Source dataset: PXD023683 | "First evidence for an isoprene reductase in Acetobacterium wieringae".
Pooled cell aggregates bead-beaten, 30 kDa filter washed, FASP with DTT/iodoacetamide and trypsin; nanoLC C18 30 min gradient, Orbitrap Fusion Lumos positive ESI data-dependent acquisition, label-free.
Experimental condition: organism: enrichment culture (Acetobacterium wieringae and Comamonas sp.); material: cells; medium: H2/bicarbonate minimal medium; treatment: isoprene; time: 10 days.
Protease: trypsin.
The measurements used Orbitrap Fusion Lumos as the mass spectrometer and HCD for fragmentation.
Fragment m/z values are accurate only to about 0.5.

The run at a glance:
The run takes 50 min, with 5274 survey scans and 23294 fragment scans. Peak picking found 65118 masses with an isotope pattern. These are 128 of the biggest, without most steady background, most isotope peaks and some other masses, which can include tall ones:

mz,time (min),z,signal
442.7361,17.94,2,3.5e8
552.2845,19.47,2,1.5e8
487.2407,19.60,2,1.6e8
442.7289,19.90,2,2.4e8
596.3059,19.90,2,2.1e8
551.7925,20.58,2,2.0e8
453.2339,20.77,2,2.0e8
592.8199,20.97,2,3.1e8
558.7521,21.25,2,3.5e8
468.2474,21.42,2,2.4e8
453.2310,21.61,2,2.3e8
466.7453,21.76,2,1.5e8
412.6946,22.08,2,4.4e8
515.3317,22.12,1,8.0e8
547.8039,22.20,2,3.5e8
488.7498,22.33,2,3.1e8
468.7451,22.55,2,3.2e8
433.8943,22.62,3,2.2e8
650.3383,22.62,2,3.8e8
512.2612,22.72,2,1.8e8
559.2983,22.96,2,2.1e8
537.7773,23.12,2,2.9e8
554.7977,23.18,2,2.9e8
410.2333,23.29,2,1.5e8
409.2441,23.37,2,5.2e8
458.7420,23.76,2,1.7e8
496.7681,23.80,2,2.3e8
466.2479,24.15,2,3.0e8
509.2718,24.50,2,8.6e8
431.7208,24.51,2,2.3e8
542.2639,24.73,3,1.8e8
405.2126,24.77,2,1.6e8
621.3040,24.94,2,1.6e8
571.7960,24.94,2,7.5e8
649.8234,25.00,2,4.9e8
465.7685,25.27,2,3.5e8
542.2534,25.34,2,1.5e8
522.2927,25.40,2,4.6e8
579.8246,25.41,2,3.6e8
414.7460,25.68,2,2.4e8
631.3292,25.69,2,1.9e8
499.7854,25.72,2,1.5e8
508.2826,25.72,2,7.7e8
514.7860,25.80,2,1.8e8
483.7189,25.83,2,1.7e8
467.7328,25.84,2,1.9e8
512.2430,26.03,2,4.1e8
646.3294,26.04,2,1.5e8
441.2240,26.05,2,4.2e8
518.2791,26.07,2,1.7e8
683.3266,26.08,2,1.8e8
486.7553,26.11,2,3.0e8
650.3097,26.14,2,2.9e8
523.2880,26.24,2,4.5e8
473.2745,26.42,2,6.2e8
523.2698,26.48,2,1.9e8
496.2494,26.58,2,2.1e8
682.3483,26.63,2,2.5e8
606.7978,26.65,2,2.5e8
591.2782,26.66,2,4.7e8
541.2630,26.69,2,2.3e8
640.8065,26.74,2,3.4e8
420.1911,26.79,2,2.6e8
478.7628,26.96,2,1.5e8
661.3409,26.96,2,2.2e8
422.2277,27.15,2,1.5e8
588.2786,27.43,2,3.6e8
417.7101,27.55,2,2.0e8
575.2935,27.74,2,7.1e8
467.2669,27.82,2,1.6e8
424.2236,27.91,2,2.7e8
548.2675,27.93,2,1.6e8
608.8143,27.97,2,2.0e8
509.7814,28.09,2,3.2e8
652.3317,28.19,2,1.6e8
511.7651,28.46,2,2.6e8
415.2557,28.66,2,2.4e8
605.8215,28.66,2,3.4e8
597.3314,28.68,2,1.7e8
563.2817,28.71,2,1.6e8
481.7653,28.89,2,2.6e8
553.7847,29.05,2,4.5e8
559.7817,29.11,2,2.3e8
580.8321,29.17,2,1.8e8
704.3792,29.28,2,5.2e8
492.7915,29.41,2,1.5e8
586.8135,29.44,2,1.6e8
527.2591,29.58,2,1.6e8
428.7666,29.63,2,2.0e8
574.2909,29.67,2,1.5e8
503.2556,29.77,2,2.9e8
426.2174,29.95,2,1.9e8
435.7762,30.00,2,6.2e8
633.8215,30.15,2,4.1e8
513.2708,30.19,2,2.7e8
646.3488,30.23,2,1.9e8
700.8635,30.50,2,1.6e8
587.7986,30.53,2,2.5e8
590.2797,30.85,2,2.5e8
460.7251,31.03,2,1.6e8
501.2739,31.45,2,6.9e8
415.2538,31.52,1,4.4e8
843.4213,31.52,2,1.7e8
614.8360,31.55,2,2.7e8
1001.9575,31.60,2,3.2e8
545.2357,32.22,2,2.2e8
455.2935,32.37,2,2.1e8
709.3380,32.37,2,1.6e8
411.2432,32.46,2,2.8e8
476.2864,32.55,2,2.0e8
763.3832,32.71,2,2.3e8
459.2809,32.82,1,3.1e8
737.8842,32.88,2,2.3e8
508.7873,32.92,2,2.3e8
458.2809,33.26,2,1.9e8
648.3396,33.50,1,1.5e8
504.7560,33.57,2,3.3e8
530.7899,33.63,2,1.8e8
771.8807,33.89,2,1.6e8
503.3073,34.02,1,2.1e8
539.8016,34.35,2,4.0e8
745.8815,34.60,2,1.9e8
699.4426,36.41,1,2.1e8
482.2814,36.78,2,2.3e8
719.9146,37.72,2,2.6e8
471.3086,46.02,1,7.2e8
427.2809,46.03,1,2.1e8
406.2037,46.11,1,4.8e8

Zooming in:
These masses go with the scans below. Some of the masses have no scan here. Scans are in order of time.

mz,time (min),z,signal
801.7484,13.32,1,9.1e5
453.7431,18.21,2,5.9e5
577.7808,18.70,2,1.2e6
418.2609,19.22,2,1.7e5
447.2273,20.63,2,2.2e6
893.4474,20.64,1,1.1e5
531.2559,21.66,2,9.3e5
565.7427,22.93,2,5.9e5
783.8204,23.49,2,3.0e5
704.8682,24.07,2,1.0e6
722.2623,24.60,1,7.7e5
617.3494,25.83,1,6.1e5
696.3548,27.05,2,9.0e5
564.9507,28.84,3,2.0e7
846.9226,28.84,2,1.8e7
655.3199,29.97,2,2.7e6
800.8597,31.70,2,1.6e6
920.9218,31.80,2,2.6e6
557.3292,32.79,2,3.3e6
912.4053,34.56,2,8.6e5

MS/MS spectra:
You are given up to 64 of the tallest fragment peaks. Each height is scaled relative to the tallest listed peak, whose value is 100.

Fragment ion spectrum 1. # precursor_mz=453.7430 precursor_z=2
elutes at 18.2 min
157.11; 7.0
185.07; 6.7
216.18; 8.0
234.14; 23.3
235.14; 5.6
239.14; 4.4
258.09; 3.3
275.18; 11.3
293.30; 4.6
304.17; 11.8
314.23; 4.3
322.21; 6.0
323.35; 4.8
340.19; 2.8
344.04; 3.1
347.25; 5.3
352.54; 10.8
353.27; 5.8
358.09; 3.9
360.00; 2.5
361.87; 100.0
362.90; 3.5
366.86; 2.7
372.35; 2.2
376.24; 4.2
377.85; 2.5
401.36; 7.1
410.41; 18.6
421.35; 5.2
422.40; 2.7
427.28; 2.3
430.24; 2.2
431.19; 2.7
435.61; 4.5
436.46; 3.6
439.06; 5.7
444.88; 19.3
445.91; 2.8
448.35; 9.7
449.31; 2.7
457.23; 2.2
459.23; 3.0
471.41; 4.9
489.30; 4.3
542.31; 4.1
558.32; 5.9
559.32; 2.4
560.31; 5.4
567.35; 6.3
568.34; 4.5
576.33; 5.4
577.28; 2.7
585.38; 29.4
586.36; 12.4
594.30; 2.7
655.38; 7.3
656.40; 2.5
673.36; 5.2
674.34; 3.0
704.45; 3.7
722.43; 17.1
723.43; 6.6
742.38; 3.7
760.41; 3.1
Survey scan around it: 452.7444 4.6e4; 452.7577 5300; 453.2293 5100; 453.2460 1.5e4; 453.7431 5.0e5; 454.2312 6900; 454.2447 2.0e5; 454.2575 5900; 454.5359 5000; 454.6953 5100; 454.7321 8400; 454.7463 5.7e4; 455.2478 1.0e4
Annotated peaks: 361.87 is y6++; 585.38 is y5; 234.14 is y2; 444.88 is precursor-H2O++; 410.41 is y7++; 722.43 is y6; 586.36 is y5 isotope; 304.17 is b3-H2O; 448.35 is y4; 655.38 is b6-H2O; 157.11 is a2; 185.07 is b2; 723.43 is y6 isotope; 567.35 is y5-H2O; 322.21 is b3; 560.31 is b5; 347.25 is y3; 673.36 is b6; 542.31 is b5-H2O; 742.38 is b7-H2O; 704.45 is y6-H2O; 760.41 is b7; 459.23 is b4; 674.34 is b6 isotope; 449.31 is y4 isotope; 656.40 is b6-H2O isotope
Top hit: SPHHTISK
Probability correct: 99%

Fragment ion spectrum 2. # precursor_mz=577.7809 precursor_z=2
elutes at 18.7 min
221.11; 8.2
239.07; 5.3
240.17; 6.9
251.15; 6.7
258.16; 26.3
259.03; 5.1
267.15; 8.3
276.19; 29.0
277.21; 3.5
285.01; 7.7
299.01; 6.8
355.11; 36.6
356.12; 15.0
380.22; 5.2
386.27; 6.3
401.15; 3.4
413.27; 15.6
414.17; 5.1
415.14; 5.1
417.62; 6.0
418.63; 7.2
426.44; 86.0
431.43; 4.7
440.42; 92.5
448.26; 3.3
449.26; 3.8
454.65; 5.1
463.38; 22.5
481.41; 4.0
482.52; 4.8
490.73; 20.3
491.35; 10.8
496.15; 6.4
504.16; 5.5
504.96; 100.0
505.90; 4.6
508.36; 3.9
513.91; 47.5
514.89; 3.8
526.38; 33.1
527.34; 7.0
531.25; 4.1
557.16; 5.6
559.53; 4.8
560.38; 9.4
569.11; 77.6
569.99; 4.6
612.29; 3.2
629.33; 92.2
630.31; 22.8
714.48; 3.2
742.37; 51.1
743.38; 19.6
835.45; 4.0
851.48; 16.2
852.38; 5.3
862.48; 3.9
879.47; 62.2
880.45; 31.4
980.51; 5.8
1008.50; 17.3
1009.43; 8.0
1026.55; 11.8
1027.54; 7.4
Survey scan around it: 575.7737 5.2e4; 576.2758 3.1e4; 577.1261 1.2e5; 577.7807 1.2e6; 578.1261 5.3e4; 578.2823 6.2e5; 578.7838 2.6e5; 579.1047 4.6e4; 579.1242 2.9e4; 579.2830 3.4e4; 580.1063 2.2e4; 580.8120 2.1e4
Annotated peaks: 504.96 is b9++; 440.42 is b8++; 629.33 is b6; 569.11 is precursor-H2O++; 879.47 is b8; 742.37 is b7; 526.38 is y4; 880.45 is b8 isotope; 276.19 is y2; 258.16 is y2-H2O; 630.31 is b6 isotope; 463.38 is y7++; 743.38 is b7 isotope; 1008.50 is b9; 851.48 is a8; 413.27 is y3; 1009.43 is b9 isotope; 527.34 is y4 isotope; 386.27 is b4; 980.51 is a9; 414.17 is y3 isotope; 508.36 is y4-H2O; 862.48 is b8-NH3; 612.29 is b6-NH3
Top hit: GGDRQDLHEK
Probability correct: 99%

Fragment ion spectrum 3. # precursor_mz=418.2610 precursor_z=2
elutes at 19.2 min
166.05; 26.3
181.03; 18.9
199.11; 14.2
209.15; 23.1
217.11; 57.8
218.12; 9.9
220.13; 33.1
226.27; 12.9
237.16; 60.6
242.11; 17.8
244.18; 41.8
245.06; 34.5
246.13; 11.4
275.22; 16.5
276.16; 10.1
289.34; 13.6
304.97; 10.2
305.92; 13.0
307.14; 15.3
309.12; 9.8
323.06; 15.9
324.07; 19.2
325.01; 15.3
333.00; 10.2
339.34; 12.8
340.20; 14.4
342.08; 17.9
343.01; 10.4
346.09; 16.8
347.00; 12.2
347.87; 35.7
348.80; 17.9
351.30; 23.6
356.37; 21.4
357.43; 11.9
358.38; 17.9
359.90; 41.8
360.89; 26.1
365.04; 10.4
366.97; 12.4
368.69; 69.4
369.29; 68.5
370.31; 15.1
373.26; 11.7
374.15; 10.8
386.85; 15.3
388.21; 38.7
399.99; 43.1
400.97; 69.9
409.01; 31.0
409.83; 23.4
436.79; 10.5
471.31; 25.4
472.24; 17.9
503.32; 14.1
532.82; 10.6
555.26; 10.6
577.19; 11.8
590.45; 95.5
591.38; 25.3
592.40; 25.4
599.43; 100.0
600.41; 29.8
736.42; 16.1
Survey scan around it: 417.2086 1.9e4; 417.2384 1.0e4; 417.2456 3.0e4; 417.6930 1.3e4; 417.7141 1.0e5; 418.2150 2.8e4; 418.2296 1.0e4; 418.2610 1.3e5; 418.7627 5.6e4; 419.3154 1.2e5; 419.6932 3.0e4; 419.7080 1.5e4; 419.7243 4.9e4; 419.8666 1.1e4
Annotated peaks: 599.43 is y5; 368.69 is y6++; 237.16 is b2; 244.18 is y2; 409.01 is precursor-H2O++; 600.41 is y5 isotope; 471.31 is y4; 592.40 is b5; 209.15 is a2; 736.42 is y6; 340.20 is y3-H2O
Top hit: VHKLNPK
Probability correct: 95%

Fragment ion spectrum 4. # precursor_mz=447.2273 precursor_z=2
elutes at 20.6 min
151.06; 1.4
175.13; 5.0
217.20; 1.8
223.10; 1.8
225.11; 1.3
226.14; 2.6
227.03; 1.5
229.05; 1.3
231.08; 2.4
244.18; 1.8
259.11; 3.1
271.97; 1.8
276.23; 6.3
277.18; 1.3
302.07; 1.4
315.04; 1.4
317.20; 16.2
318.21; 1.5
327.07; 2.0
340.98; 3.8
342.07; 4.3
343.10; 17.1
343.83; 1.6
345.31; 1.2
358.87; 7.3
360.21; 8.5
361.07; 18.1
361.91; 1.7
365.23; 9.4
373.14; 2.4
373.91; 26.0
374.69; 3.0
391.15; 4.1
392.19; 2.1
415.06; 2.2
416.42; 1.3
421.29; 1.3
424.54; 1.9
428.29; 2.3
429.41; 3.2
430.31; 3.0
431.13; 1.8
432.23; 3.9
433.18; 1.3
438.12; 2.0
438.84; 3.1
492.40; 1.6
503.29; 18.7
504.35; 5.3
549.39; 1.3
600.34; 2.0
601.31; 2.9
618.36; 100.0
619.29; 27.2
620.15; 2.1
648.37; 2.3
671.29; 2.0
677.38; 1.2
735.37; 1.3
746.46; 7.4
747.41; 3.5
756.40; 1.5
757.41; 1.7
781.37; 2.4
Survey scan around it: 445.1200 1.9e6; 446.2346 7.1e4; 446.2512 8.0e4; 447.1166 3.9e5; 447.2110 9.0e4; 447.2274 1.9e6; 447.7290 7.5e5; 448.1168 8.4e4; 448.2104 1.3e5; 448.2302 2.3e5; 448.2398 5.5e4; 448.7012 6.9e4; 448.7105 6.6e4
Annotated peaks: 618.36 is y6; 619.29 is y6 isotope; 373.91 is y7++; 503.29 is y5; 317.20 is y3; 360.21 is b7++; 746.46 is y7; 276.23 is b2; 504.35 is y5 isotope; 175.13 is y1; 391.15 is b3; 432.23 is y4; 747.41 is y7 isotope; 259.11 is b2-NH3; 601.31 is y6-NH3; 373.14 is b3-H2O; 648.37 is b6; 433.18 is y4 isotope
Top hit: FKDADAAR
Probability correct: 99%

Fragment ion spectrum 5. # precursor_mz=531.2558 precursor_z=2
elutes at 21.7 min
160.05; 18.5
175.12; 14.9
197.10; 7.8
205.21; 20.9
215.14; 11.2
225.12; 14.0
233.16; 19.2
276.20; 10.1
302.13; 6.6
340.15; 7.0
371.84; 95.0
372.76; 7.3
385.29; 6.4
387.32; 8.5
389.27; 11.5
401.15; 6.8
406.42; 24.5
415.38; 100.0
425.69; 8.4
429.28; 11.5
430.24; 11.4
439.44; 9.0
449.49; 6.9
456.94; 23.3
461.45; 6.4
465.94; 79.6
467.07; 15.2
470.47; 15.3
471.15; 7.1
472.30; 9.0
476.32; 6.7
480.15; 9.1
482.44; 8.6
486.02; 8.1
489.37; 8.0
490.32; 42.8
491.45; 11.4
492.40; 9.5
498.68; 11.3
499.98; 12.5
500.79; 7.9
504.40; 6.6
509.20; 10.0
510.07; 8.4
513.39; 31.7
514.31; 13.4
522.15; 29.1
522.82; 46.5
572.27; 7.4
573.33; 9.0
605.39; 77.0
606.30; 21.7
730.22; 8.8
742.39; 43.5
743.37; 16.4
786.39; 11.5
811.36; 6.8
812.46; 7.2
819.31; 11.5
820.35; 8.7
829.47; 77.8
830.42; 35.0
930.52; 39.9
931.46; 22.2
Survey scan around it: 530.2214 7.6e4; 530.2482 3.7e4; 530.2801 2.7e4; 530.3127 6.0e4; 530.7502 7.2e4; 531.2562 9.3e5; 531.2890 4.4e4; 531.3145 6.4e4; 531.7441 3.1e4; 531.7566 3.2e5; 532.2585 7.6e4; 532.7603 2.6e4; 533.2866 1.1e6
Annotated peaks: 415.38 is y7++; 371.84 is y6++; 465.94 is y8++; 829.47 is y7; 605.39 is y5; 742.39 is y6; 490.32 is y4; 930.52 is y8; 830.42 is y7 isotope; 522.15 is precursor-H2O++; 931.46 is y8 isotope; 606.30 is y5 isotope; 205.21 is a2; 233.16 is b2; 743.37 is y6 isotope; 175.12 is y1; 389.27 is y3; 786.39 is b7; 491.45 is y4 isotope; 215.14 is b2-H2O; 276.20 is y2; 472.30 is y4-H2O; 572.27 is b5; 812.46 is y7-NH3; 811.36 is y7-H2O; 302.13 is b3-H2O
Top hit: MTSHDTITR
Probability correct: 99%

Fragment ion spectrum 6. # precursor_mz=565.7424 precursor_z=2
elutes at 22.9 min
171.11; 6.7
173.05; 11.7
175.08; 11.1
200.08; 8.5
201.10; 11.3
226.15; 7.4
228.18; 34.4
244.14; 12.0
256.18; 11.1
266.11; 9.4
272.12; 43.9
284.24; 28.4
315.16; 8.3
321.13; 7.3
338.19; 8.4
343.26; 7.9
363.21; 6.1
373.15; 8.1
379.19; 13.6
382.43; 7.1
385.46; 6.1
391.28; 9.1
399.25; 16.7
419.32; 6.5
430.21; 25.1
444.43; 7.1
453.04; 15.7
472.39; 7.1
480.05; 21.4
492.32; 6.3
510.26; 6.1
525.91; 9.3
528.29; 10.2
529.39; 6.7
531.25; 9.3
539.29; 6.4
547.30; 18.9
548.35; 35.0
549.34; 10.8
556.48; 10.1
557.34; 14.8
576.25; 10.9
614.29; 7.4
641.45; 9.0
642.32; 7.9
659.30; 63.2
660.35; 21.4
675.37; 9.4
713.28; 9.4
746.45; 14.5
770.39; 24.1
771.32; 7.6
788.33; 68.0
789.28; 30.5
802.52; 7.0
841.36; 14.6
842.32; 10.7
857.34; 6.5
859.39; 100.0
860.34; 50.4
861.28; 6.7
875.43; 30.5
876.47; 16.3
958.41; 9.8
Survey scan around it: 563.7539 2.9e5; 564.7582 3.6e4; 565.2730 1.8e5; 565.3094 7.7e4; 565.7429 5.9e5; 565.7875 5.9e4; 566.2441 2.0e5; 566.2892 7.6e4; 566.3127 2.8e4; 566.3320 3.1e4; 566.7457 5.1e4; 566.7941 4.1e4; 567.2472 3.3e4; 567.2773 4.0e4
Annotated peaks: 859.39 is y7; 788.33 is y6; 659.30 is y5; 860.34 is y7 isotope; 272.12 is b3; 789.28 is y6 isotope; 284.24 is y2; 430.21 is y7++; 660.35 is y5 isotope; 399.25 is y3; 841.36 is y7-H2O; 244.14 is a3; 173.05 is b2; 528.29 is y4; 958.41 is y8; 266.11 is y2-H2O; 315.16 is a4; 343.26 is b4; 321.13 is y5-H2O++; 472.39 is b5; 510.26 is y4-H2O
Top hit: GDVAEMEDHK
Probability correct: 99%

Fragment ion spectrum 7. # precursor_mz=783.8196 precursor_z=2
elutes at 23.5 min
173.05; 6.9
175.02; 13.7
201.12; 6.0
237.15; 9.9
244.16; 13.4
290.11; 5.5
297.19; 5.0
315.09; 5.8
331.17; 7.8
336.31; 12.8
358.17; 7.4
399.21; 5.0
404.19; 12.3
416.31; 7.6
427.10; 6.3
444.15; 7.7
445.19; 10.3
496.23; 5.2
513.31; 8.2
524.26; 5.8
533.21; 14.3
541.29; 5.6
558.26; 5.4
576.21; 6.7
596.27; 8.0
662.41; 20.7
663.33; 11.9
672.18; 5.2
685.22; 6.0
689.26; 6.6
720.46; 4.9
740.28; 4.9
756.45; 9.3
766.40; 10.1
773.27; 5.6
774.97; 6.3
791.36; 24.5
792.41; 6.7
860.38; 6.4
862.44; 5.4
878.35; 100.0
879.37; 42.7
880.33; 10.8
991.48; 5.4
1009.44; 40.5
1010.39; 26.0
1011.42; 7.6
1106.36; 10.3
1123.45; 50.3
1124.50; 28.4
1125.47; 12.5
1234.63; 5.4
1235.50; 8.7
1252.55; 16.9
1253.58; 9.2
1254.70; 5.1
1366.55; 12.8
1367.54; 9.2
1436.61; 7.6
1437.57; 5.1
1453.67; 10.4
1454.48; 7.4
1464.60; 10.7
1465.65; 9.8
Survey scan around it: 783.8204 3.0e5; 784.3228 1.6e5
Annotated peaks: 878.35 is y7; 1123.45 is y9; 879.37 is y7 isotope; 1009.44 is y8; 1124.50 is y9 isotope; 1010.39 is y8 isotope; 791.36 is y6; 662.41 is y5; 1252.55 is y10; 533.21 is y4; 175.02 is y1; 1366.55 is y11; 404.19 is y3; 1453.67 is y12; 1106.36 is y9-NH3; 1253.58 is y10 isotope; 1367.54 is y11 isotope; 1235.50 is y10-NH3; 444.15 is b4; 416.31 is a4; 1436.61 is y12-NH3; 1454.48 is y12 isotope; 173.05 is a2; 792.41 is y6 isotope; 689.26 is b6; 860.38 is y7-H2O; 774.97 is precursor-H2O++; 427.10 is b4-NH3; 201.12 is b2; 315.09 is b3; 541.29 is b5-NH3; 773.27 is y6-H2O; 290.11 is y2; 1234.63 is y10-H2O; 991.48 is y8-H2O; 558.26 is b5; 496.23 is y8-H2O++; 1437.57 is y12-NH3 isotope; 297.19 is b3-H2O
Top hit: LSNENMSEEENDR
Probability correct: 99%

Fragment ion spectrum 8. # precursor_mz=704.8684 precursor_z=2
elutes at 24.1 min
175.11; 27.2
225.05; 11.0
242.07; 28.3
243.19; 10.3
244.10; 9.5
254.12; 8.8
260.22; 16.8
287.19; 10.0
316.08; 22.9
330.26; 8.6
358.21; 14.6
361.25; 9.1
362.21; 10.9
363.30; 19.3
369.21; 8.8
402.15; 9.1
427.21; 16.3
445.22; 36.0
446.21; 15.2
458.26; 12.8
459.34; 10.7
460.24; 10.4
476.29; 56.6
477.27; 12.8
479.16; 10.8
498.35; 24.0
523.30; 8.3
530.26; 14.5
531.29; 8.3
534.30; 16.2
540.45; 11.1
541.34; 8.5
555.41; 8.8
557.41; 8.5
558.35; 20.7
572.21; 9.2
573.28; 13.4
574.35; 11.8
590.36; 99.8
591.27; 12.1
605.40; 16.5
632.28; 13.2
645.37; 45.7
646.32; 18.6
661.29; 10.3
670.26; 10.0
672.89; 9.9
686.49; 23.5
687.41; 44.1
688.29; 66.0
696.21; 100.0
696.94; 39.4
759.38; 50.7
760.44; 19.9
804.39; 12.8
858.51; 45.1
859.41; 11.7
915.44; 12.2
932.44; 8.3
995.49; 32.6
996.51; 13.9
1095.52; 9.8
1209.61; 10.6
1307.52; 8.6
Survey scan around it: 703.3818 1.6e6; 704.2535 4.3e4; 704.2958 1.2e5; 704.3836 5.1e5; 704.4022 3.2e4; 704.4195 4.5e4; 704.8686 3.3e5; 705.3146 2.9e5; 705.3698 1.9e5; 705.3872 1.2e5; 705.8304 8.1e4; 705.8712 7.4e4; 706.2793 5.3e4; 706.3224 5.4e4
Annotated peaks: 696.21 is precursor-H2O++; 688.29 is y6; 759.38 is y7; 858.51 is y8; 995.49 is y9; 175.11 is y1; 498.35 is y9++; 760.44 is y7 isotope; 605.40 is y11++; 534.30 is b5-NH3; 446.21 is y4; 996.51 is y9 isotope; 859.41 is y8 isotope; 1209.61 is y11; 523.30 is a5
Top hit: QATLHVANQEAAR
Probability correct: 99%

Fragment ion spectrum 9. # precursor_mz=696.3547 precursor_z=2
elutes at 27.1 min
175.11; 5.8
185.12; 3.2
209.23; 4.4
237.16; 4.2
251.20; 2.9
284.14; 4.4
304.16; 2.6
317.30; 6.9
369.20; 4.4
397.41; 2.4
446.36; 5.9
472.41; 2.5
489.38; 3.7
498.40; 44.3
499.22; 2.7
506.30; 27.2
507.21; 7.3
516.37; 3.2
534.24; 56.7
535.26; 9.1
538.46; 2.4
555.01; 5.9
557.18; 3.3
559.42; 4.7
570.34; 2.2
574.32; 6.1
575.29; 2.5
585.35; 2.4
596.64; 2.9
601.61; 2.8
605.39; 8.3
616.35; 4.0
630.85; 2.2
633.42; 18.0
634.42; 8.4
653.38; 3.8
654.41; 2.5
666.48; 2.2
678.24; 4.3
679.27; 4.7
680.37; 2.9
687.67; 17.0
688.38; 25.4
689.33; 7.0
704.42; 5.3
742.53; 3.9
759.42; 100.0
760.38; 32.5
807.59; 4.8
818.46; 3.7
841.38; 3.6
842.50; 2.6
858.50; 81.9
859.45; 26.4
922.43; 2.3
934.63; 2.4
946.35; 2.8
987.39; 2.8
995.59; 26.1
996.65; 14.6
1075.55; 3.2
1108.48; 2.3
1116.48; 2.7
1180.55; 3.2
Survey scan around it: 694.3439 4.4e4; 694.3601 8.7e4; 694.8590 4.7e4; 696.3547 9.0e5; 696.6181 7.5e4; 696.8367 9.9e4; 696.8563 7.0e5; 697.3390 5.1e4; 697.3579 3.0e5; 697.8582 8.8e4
Relative to scan 8, the neutral mass is about 17.03 Da lighter. The peaks in common include that scan's y1, y4, y6, y7, y8, y9 and y9++.
Annotated peaks: 759.42 is y7; 858.50 is y8; 534.24 is b5; 498.40 is y9++; 760.38 is y7 isotope; 506.30 is a5; 859.45 is y8 isotope; 995.59 is y9; 688.38 is y6; 633.42 is b6; 687.67 is precursor-H2O++; 996.65 is y9 isotope; 535.26 is b5 isotope; 634.42 is b6 isotope; 605.39 is y11++ or a6; 689.33 is y6 isotope; 317.30 is y3; 574.32 is y5; 446.36 is y4; 175.11 is y1; 704.42 is b7; 369.20 is a4; 284.14 is b3; 616.35 is b6-NH3; 818.46 is b8; 841.38 is y8-NH3; 516.37 is b5-H2O; 1075.55 is b10; 575.29 is y5 isotope
Top hit: [-17.0265]-QATLHVANQEAAR
Probability correct: 99%

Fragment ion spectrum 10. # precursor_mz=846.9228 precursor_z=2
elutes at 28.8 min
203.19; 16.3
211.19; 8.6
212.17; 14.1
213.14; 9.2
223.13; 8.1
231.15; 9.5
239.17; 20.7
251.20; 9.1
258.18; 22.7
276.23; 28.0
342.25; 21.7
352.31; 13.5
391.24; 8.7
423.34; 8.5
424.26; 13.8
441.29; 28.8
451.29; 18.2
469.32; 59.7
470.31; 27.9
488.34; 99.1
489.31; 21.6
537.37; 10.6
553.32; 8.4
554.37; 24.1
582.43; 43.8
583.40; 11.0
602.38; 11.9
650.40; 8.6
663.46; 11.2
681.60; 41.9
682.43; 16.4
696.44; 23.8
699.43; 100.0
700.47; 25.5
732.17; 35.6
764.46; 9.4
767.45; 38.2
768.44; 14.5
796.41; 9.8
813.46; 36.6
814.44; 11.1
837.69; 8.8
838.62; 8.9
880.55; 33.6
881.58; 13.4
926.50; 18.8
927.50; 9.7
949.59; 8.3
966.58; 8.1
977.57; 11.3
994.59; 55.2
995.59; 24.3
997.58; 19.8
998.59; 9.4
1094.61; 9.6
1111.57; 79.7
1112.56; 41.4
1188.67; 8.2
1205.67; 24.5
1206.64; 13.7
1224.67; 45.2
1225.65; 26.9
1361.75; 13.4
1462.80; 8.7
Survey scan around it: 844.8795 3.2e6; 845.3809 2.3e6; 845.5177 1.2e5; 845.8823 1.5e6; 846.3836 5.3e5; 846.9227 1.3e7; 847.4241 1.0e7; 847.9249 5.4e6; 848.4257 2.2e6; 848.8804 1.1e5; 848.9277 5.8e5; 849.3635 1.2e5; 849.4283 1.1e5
Annotated peaks: 699.43 is y6; 488.34 is y4; 1111.57 is y10; 469.32 is b4; 994.59 is b9; 1224.67 is y11; 582.43 is b5; 681.60 is y12++; 1112.56 is y10 isotope; 767.45 is b7; 813.46 is y7; 732.17 is y13++; 880.55 is b8; 441.29 is a4; 276.23 is y2; 1225.65 is y11 isotope; 700.47 is y6 isotope; 1205.67 is b11; 995.59 is b9 isotope; 554.37 is a5; 696.44 is b6; 258.18 is y2-H2O; 489.31 is y4 isotope; 997.58 is y9; 926.50 is y8; 451.29 is b4-H2O; 203.19 is a2; 768.44 is b7 isotope; 881.58 is b8 isotope; 1361.75 is y12; 602.38 is y5; 977.57 is b9-NH3; 814.44 is y7 isotope; 583.40 is b5 isotope; 796.41 is y7-NH3; 927.50 is y8 isotope; 1094.61 is y10-NH3; 231.15 is b2; 998.59 is y9 isotope; 391.24 is y3; 1462.80 is y13; 1188.67 is b11-NH3; 966.58 is a9
Top hit: MVTHINALNPNPDEK
Probability correct: 99%

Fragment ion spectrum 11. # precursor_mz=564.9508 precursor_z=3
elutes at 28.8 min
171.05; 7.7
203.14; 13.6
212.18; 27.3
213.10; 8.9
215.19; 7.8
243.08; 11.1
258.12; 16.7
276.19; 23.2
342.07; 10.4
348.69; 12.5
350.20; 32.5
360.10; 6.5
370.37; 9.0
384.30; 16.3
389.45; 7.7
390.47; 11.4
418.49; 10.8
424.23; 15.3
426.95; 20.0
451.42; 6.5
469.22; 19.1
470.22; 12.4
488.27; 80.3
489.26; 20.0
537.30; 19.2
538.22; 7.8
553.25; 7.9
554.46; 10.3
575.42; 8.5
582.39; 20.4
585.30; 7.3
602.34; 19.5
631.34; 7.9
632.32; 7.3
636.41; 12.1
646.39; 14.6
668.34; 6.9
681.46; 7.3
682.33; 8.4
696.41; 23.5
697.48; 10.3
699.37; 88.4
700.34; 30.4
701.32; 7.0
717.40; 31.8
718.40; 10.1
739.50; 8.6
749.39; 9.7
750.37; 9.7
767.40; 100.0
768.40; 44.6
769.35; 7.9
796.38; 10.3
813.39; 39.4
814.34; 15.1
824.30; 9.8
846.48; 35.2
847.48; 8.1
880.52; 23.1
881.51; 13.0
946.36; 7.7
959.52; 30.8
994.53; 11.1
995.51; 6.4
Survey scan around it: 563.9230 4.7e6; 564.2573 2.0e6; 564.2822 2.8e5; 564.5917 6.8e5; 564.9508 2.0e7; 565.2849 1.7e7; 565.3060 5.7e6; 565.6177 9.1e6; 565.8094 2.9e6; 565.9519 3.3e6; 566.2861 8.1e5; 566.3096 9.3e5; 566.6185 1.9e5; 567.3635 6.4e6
The same neutral mass as scan 10, in a different charge state and at about the same time. The peaks in common include that scan's b7, b8, b9, y2, y4, y5, y6 and y7.
Annotated peaks: 767.40 is b7; 699.37 is y6; 488.27 is y4; 768.40 is b7 isotope; 813.39 is y7; 350.20 is y6++; 700.34 is y6 isotope; 696.41 is b6; 276.19 is y2; 880.52 is b8; 582.39 is b5; 489.26 is y4 isotope; 602.34 is y5; 537.30 is b10-H2O++; 469.22 is b4; 384.30 is b7++; 814.34 is y7 isotope; 203.14 is a2; 881.51 is b8 isotope; 348.69 is b6++; 994.53 is b9; 796.38 is y7-NH3; 697.48 is b6 isotope; 749.39 is b7-H2O; 682.33 is y6-NH3; 585.30 is y5-NH3; 668.34 is a6; 995.51 is b9 isotope
Top hit: MVTHINALNPNPDEK
Probability correct: 99%

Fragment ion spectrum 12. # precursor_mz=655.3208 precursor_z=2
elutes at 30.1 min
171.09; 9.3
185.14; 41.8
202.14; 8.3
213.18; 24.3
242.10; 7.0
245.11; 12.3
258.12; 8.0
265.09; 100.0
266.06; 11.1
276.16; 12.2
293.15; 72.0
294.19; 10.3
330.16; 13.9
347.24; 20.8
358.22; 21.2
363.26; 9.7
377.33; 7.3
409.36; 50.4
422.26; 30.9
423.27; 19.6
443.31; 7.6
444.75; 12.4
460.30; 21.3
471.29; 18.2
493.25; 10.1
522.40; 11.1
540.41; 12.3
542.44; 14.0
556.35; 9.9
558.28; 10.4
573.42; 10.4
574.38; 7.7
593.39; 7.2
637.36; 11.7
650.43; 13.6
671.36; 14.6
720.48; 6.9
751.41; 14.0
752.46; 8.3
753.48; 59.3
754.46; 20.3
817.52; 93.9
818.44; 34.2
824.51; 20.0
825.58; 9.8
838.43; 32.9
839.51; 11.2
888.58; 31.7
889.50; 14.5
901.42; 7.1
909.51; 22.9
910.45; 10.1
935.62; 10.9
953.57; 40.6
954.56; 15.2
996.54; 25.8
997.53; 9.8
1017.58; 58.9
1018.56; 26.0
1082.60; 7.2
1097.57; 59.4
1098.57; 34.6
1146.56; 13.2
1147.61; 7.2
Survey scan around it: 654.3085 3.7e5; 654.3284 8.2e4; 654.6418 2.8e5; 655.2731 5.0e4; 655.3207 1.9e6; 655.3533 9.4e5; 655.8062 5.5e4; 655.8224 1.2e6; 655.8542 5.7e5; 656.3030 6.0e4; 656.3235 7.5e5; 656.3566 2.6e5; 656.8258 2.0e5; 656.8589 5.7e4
Annotated peaks: 265.09 is a2; 817.52 is y7; 293.15 is b2; 1017.58 is y9; 409.36 is y7++; 818.44 is y7 isotope; 888.58 is y8; 422.26 is b3; 1018.56 is y9 isotope; 460.30 is y4; 347.24 is y3; 889.50 is y8 isotope; 1146.56 is y10; 444.75 is y8++; 276.16 is y2; 573.42 is y5; 493.25 is b4; 556.35 is y5-NH3; 443.31 is y4-NH3; 1147.61 is y10 isotope; 720.48 is y6
Top hit: YEEAPM[+15.9949]IIAEK
Probability correct: 99%

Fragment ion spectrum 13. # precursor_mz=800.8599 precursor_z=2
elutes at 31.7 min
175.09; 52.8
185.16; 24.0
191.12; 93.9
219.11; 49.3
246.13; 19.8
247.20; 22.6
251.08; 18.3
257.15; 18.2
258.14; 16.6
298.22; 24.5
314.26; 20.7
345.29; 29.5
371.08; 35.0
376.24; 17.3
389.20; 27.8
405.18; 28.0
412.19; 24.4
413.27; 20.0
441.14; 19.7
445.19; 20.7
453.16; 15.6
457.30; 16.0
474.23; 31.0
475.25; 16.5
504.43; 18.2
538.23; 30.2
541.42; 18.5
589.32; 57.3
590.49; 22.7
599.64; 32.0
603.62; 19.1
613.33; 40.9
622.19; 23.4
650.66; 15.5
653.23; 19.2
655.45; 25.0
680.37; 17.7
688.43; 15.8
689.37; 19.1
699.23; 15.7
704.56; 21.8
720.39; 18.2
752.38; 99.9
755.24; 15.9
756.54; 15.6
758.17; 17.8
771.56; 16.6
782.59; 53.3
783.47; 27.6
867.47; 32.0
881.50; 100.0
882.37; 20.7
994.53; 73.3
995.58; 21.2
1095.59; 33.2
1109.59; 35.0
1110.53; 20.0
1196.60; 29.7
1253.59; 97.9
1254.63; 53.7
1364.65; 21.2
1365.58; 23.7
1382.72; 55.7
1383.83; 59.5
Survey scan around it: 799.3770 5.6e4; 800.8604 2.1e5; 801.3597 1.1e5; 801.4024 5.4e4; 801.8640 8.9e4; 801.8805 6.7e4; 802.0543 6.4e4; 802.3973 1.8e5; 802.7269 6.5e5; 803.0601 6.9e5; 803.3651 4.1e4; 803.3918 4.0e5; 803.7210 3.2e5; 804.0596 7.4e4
Annotated peaks: 881.50 is y7; 752.38 is y6; 1253.59 is y11; 191.12 is a2; 994.53 is y8; 1383.83 is y12 isotope; 589.32 is y5; 1382.72 is y12; 1254.63 is y11 isotope; 175.09 is y1; 219.11 is b2; 1109.59 is y9; 474.23 is y4 or b5-H2O; 1196.60 is y10; 345.29 is y3; 405.18 is b4; 1365.58 is y12-NH3; 590.49 is y5 isotope; 995.58 is y8 isotope; 1364.65 is y12-H2O; 882.37 is y7 isotope; 1110.53 is y9 isotope; 441.14 is y7++; 720.39 is b7; 257.15 is y2-NH3; 457.30 is y4-NH3; 756.54 is y13-H2O++
Top hit: AFEGSDLEYDEAVR
Probability correct: 99%

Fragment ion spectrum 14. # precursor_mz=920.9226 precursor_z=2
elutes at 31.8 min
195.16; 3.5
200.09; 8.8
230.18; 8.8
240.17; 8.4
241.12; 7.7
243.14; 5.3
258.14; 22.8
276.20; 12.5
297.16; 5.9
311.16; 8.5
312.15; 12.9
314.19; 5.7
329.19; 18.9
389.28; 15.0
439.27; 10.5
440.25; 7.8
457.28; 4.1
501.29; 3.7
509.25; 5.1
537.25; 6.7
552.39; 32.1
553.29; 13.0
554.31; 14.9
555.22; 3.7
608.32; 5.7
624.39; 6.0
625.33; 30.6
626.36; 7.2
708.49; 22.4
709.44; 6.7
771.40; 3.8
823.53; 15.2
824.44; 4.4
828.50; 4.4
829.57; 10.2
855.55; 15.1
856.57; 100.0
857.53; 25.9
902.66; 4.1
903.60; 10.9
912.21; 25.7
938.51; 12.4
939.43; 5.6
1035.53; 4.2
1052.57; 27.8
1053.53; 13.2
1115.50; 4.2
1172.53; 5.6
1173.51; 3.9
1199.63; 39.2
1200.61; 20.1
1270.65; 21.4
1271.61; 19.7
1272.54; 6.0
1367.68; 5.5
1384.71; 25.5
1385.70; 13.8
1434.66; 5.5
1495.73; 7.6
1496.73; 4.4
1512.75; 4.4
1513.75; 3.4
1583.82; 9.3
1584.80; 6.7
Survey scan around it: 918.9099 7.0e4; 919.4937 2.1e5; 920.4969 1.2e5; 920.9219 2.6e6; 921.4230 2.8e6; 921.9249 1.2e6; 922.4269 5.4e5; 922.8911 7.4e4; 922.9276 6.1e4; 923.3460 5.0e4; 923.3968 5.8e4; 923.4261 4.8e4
Annotated peaks: 1199.63 is y10; 552.39 is y4; 625.33 is b6-NH3; 1052.57 is y9; 912.21 is precursor-H2O++; 1384.71 is y12; 258.14 is b2; 708.49 is y6; 1270.65 is y11; 1200.61 is y10 isotope; 329.19 is b3; 823.53 is y7; 389.28 is y3; 554.31 is b5-NH3; 1385.70 is y12 isotope; 1053.53 is y9 isotope; 312.15 is b3-NH3; 276.20 is y2; 938.51 is y8; 903.60 is b8; 439.27 is b4-H2O; 1583.82 is y14; 230.18 is a2; 311.16 is b3-H2O; 240.17 is b2-H2O; 1495.73 is y13-NH3; 626.36 is b6-NH3 isotope; 709.44 is y6 isotope; 1584.80 is y14 isotope; 624.39 is b6-H2O; 1172.53 is b11-H2O; 939.43 is y8 isotope; 1434.66 is b13-H2O; 1367.68 is y12-NH3; 1496.73 is y13-NH3 isotope; 1512.75 is y13; 824.44 is y7 isotope; 1035.53 is y9-NH3; 1115.50 is b10-H2O; 457.28 is b4; 771.40 is b7-H2O; 555.22 is b5-NH3 isotope; 1513.75 is y13 isotope
Top hit: QEAQNAFNDDGVYLEK
Probability correct: 99%

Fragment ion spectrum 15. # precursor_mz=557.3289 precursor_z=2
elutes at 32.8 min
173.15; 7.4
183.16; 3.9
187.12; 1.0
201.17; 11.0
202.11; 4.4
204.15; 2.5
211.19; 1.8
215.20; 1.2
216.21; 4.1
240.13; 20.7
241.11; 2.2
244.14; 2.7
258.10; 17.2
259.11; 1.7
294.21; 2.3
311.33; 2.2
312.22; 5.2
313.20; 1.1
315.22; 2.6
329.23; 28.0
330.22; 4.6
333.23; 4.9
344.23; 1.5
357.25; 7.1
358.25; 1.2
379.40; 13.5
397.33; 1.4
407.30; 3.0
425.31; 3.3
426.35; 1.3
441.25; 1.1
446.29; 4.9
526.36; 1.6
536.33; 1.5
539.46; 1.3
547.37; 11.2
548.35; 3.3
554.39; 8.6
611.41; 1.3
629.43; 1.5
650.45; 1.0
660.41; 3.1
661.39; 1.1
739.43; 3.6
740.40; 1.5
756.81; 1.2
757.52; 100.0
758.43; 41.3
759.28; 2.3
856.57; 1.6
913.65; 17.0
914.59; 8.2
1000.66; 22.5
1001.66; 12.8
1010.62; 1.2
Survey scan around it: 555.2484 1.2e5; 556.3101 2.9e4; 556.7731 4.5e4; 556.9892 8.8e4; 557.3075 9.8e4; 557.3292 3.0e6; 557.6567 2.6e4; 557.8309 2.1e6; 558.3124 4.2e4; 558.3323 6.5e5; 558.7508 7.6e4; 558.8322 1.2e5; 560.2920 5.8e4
Annotated peaks: 757.52 is y7; 758.43 is y7 isotope; 329.23 is a4; 1000.66 is y10; 240.13 is b3-H2O; 258.10 is b3; 913.65 is y9; 379.40 is y7++; 1001.66 is y10 isotope; 547.37 is y5; 201.17 is b2; 914.59 is y9 isotope; 173.15 is a2; 357.25 is b4; 446.29 is y4; 333.23 is y3; 183.16 is b2-H2O; 739.43 is y7-H2O; 660.41 is y6; 315.22 is y3-H2O; 204.15 is y2; 358.25 is b4 isotope; 661.39 is y6 isotope
Top hit: ISGVPITIEGK
Probability correct: 99%

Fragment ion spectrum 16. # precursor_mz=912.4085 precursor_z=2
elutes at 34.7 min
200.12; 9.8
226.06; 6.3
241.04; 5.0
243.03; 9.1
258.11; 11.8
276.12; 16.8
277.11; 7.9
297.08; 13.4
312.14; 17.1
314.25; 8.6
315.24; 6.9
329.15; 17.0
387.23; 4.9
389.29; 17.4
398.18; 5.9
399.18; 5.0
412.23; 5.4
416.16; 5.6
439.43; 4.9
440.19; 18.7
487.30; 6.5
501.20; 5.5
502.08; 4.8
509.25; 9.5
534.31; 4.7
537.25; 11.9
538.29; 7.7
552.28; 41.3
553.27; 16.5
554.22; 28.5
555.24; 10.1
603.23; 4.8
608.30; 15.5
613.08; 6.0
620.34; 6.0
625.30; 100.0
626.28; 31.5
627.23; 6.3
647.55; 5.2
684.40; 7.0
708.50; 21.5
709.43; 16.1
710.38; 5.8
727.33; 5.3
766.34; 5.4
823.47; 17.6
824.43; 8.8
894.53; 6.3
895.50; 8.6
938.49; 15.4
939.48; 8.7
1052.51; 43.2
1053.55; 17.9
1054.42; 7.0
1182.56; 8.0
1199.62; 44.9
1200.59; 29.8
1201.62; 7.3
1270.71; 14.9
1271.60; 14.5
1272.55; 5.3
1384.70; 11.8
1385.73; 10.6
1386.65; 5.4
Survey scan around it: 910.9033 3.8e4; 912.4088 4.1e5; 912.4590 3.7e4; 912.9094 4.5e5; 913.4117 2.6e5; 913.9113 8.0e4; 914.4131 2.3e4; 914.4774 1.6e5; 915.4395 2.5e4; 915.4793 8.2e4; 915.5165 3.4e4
Compared with scan 14, this peptide measures about 17.03 Da lighter. Recurring here: that scan's y4, y6, y7, y8, y9, y10, y11 and y12. Shifted by that mass: scan 14's b2 to 241.04, b3 to 312.14, b4 to 440.19.
Annotated peaks: 625.30 is b6; 1199.62 is y10; 1052.51 is y9; 552.28 is y4; 626.28 is b6 isotope; 1200.59 is y10 isotope; 554.22 is b5; 708.50 is y6; 440.19 is b4; 1053.55 is y9 isotope; 823.47 is y7; 389.29 is y3; 312.14 is b3; 276.12 is y2; 553.27 is y4 isotope; 608.30 is b6-NH3; 938.49 is y8; 1270.71 is y11; 1271.60 is y11 isotope; 537.25 is b5-NH3; 258.11 is y2-H2O; 1384.70 is y12; 1385.73 is y12 isotope; 555.24 is b5 isotope; 824.43 is y7 isotope; 939.48 is y8 isotope; 1182.56 is y10-NH3; 412.23 is a4; 1272.55 is b12; 241.04 is b2; 534.31 is y4-H2O
Top hit: [-17.0265]-QEAQNAFNDDGVYLEK
Probability correct: 99%

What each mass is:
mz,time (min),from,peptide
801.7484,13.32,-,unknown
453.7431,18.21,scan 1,SPHHTISK
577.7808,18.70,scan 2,GGDRQDLHEK
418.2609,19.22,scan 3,VHKLNPK
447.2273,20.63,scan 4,FKDADAAR
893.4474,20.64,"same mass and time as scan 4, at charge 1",FKDADAAR
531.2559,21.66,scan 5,MTSHDTITR
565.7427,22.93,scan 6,GDVAEMEDHK
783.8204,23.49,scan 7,LSNENMSEEENDR
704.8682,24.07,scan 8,QATLHVANQEAAR
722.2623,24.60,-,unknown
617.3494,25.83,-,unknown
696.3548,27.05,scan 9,[-17.0265]-QATLHVANQEAAR
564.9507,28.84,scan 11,MVTHINALNPNPDEK
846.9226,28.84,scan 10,MVTHINALNPNPDEK
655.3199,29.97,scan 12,YEEAPM[+15.9949]IIAEK
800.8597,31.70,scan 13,AFEGSDLEYDEAVR
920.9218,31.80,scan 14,QEAQNAFNDDGVYLEK
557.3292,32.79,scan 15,ISGVPITIEGK
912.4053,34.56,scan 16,[-17.0265]-QEAQNAFNDDGVYLEK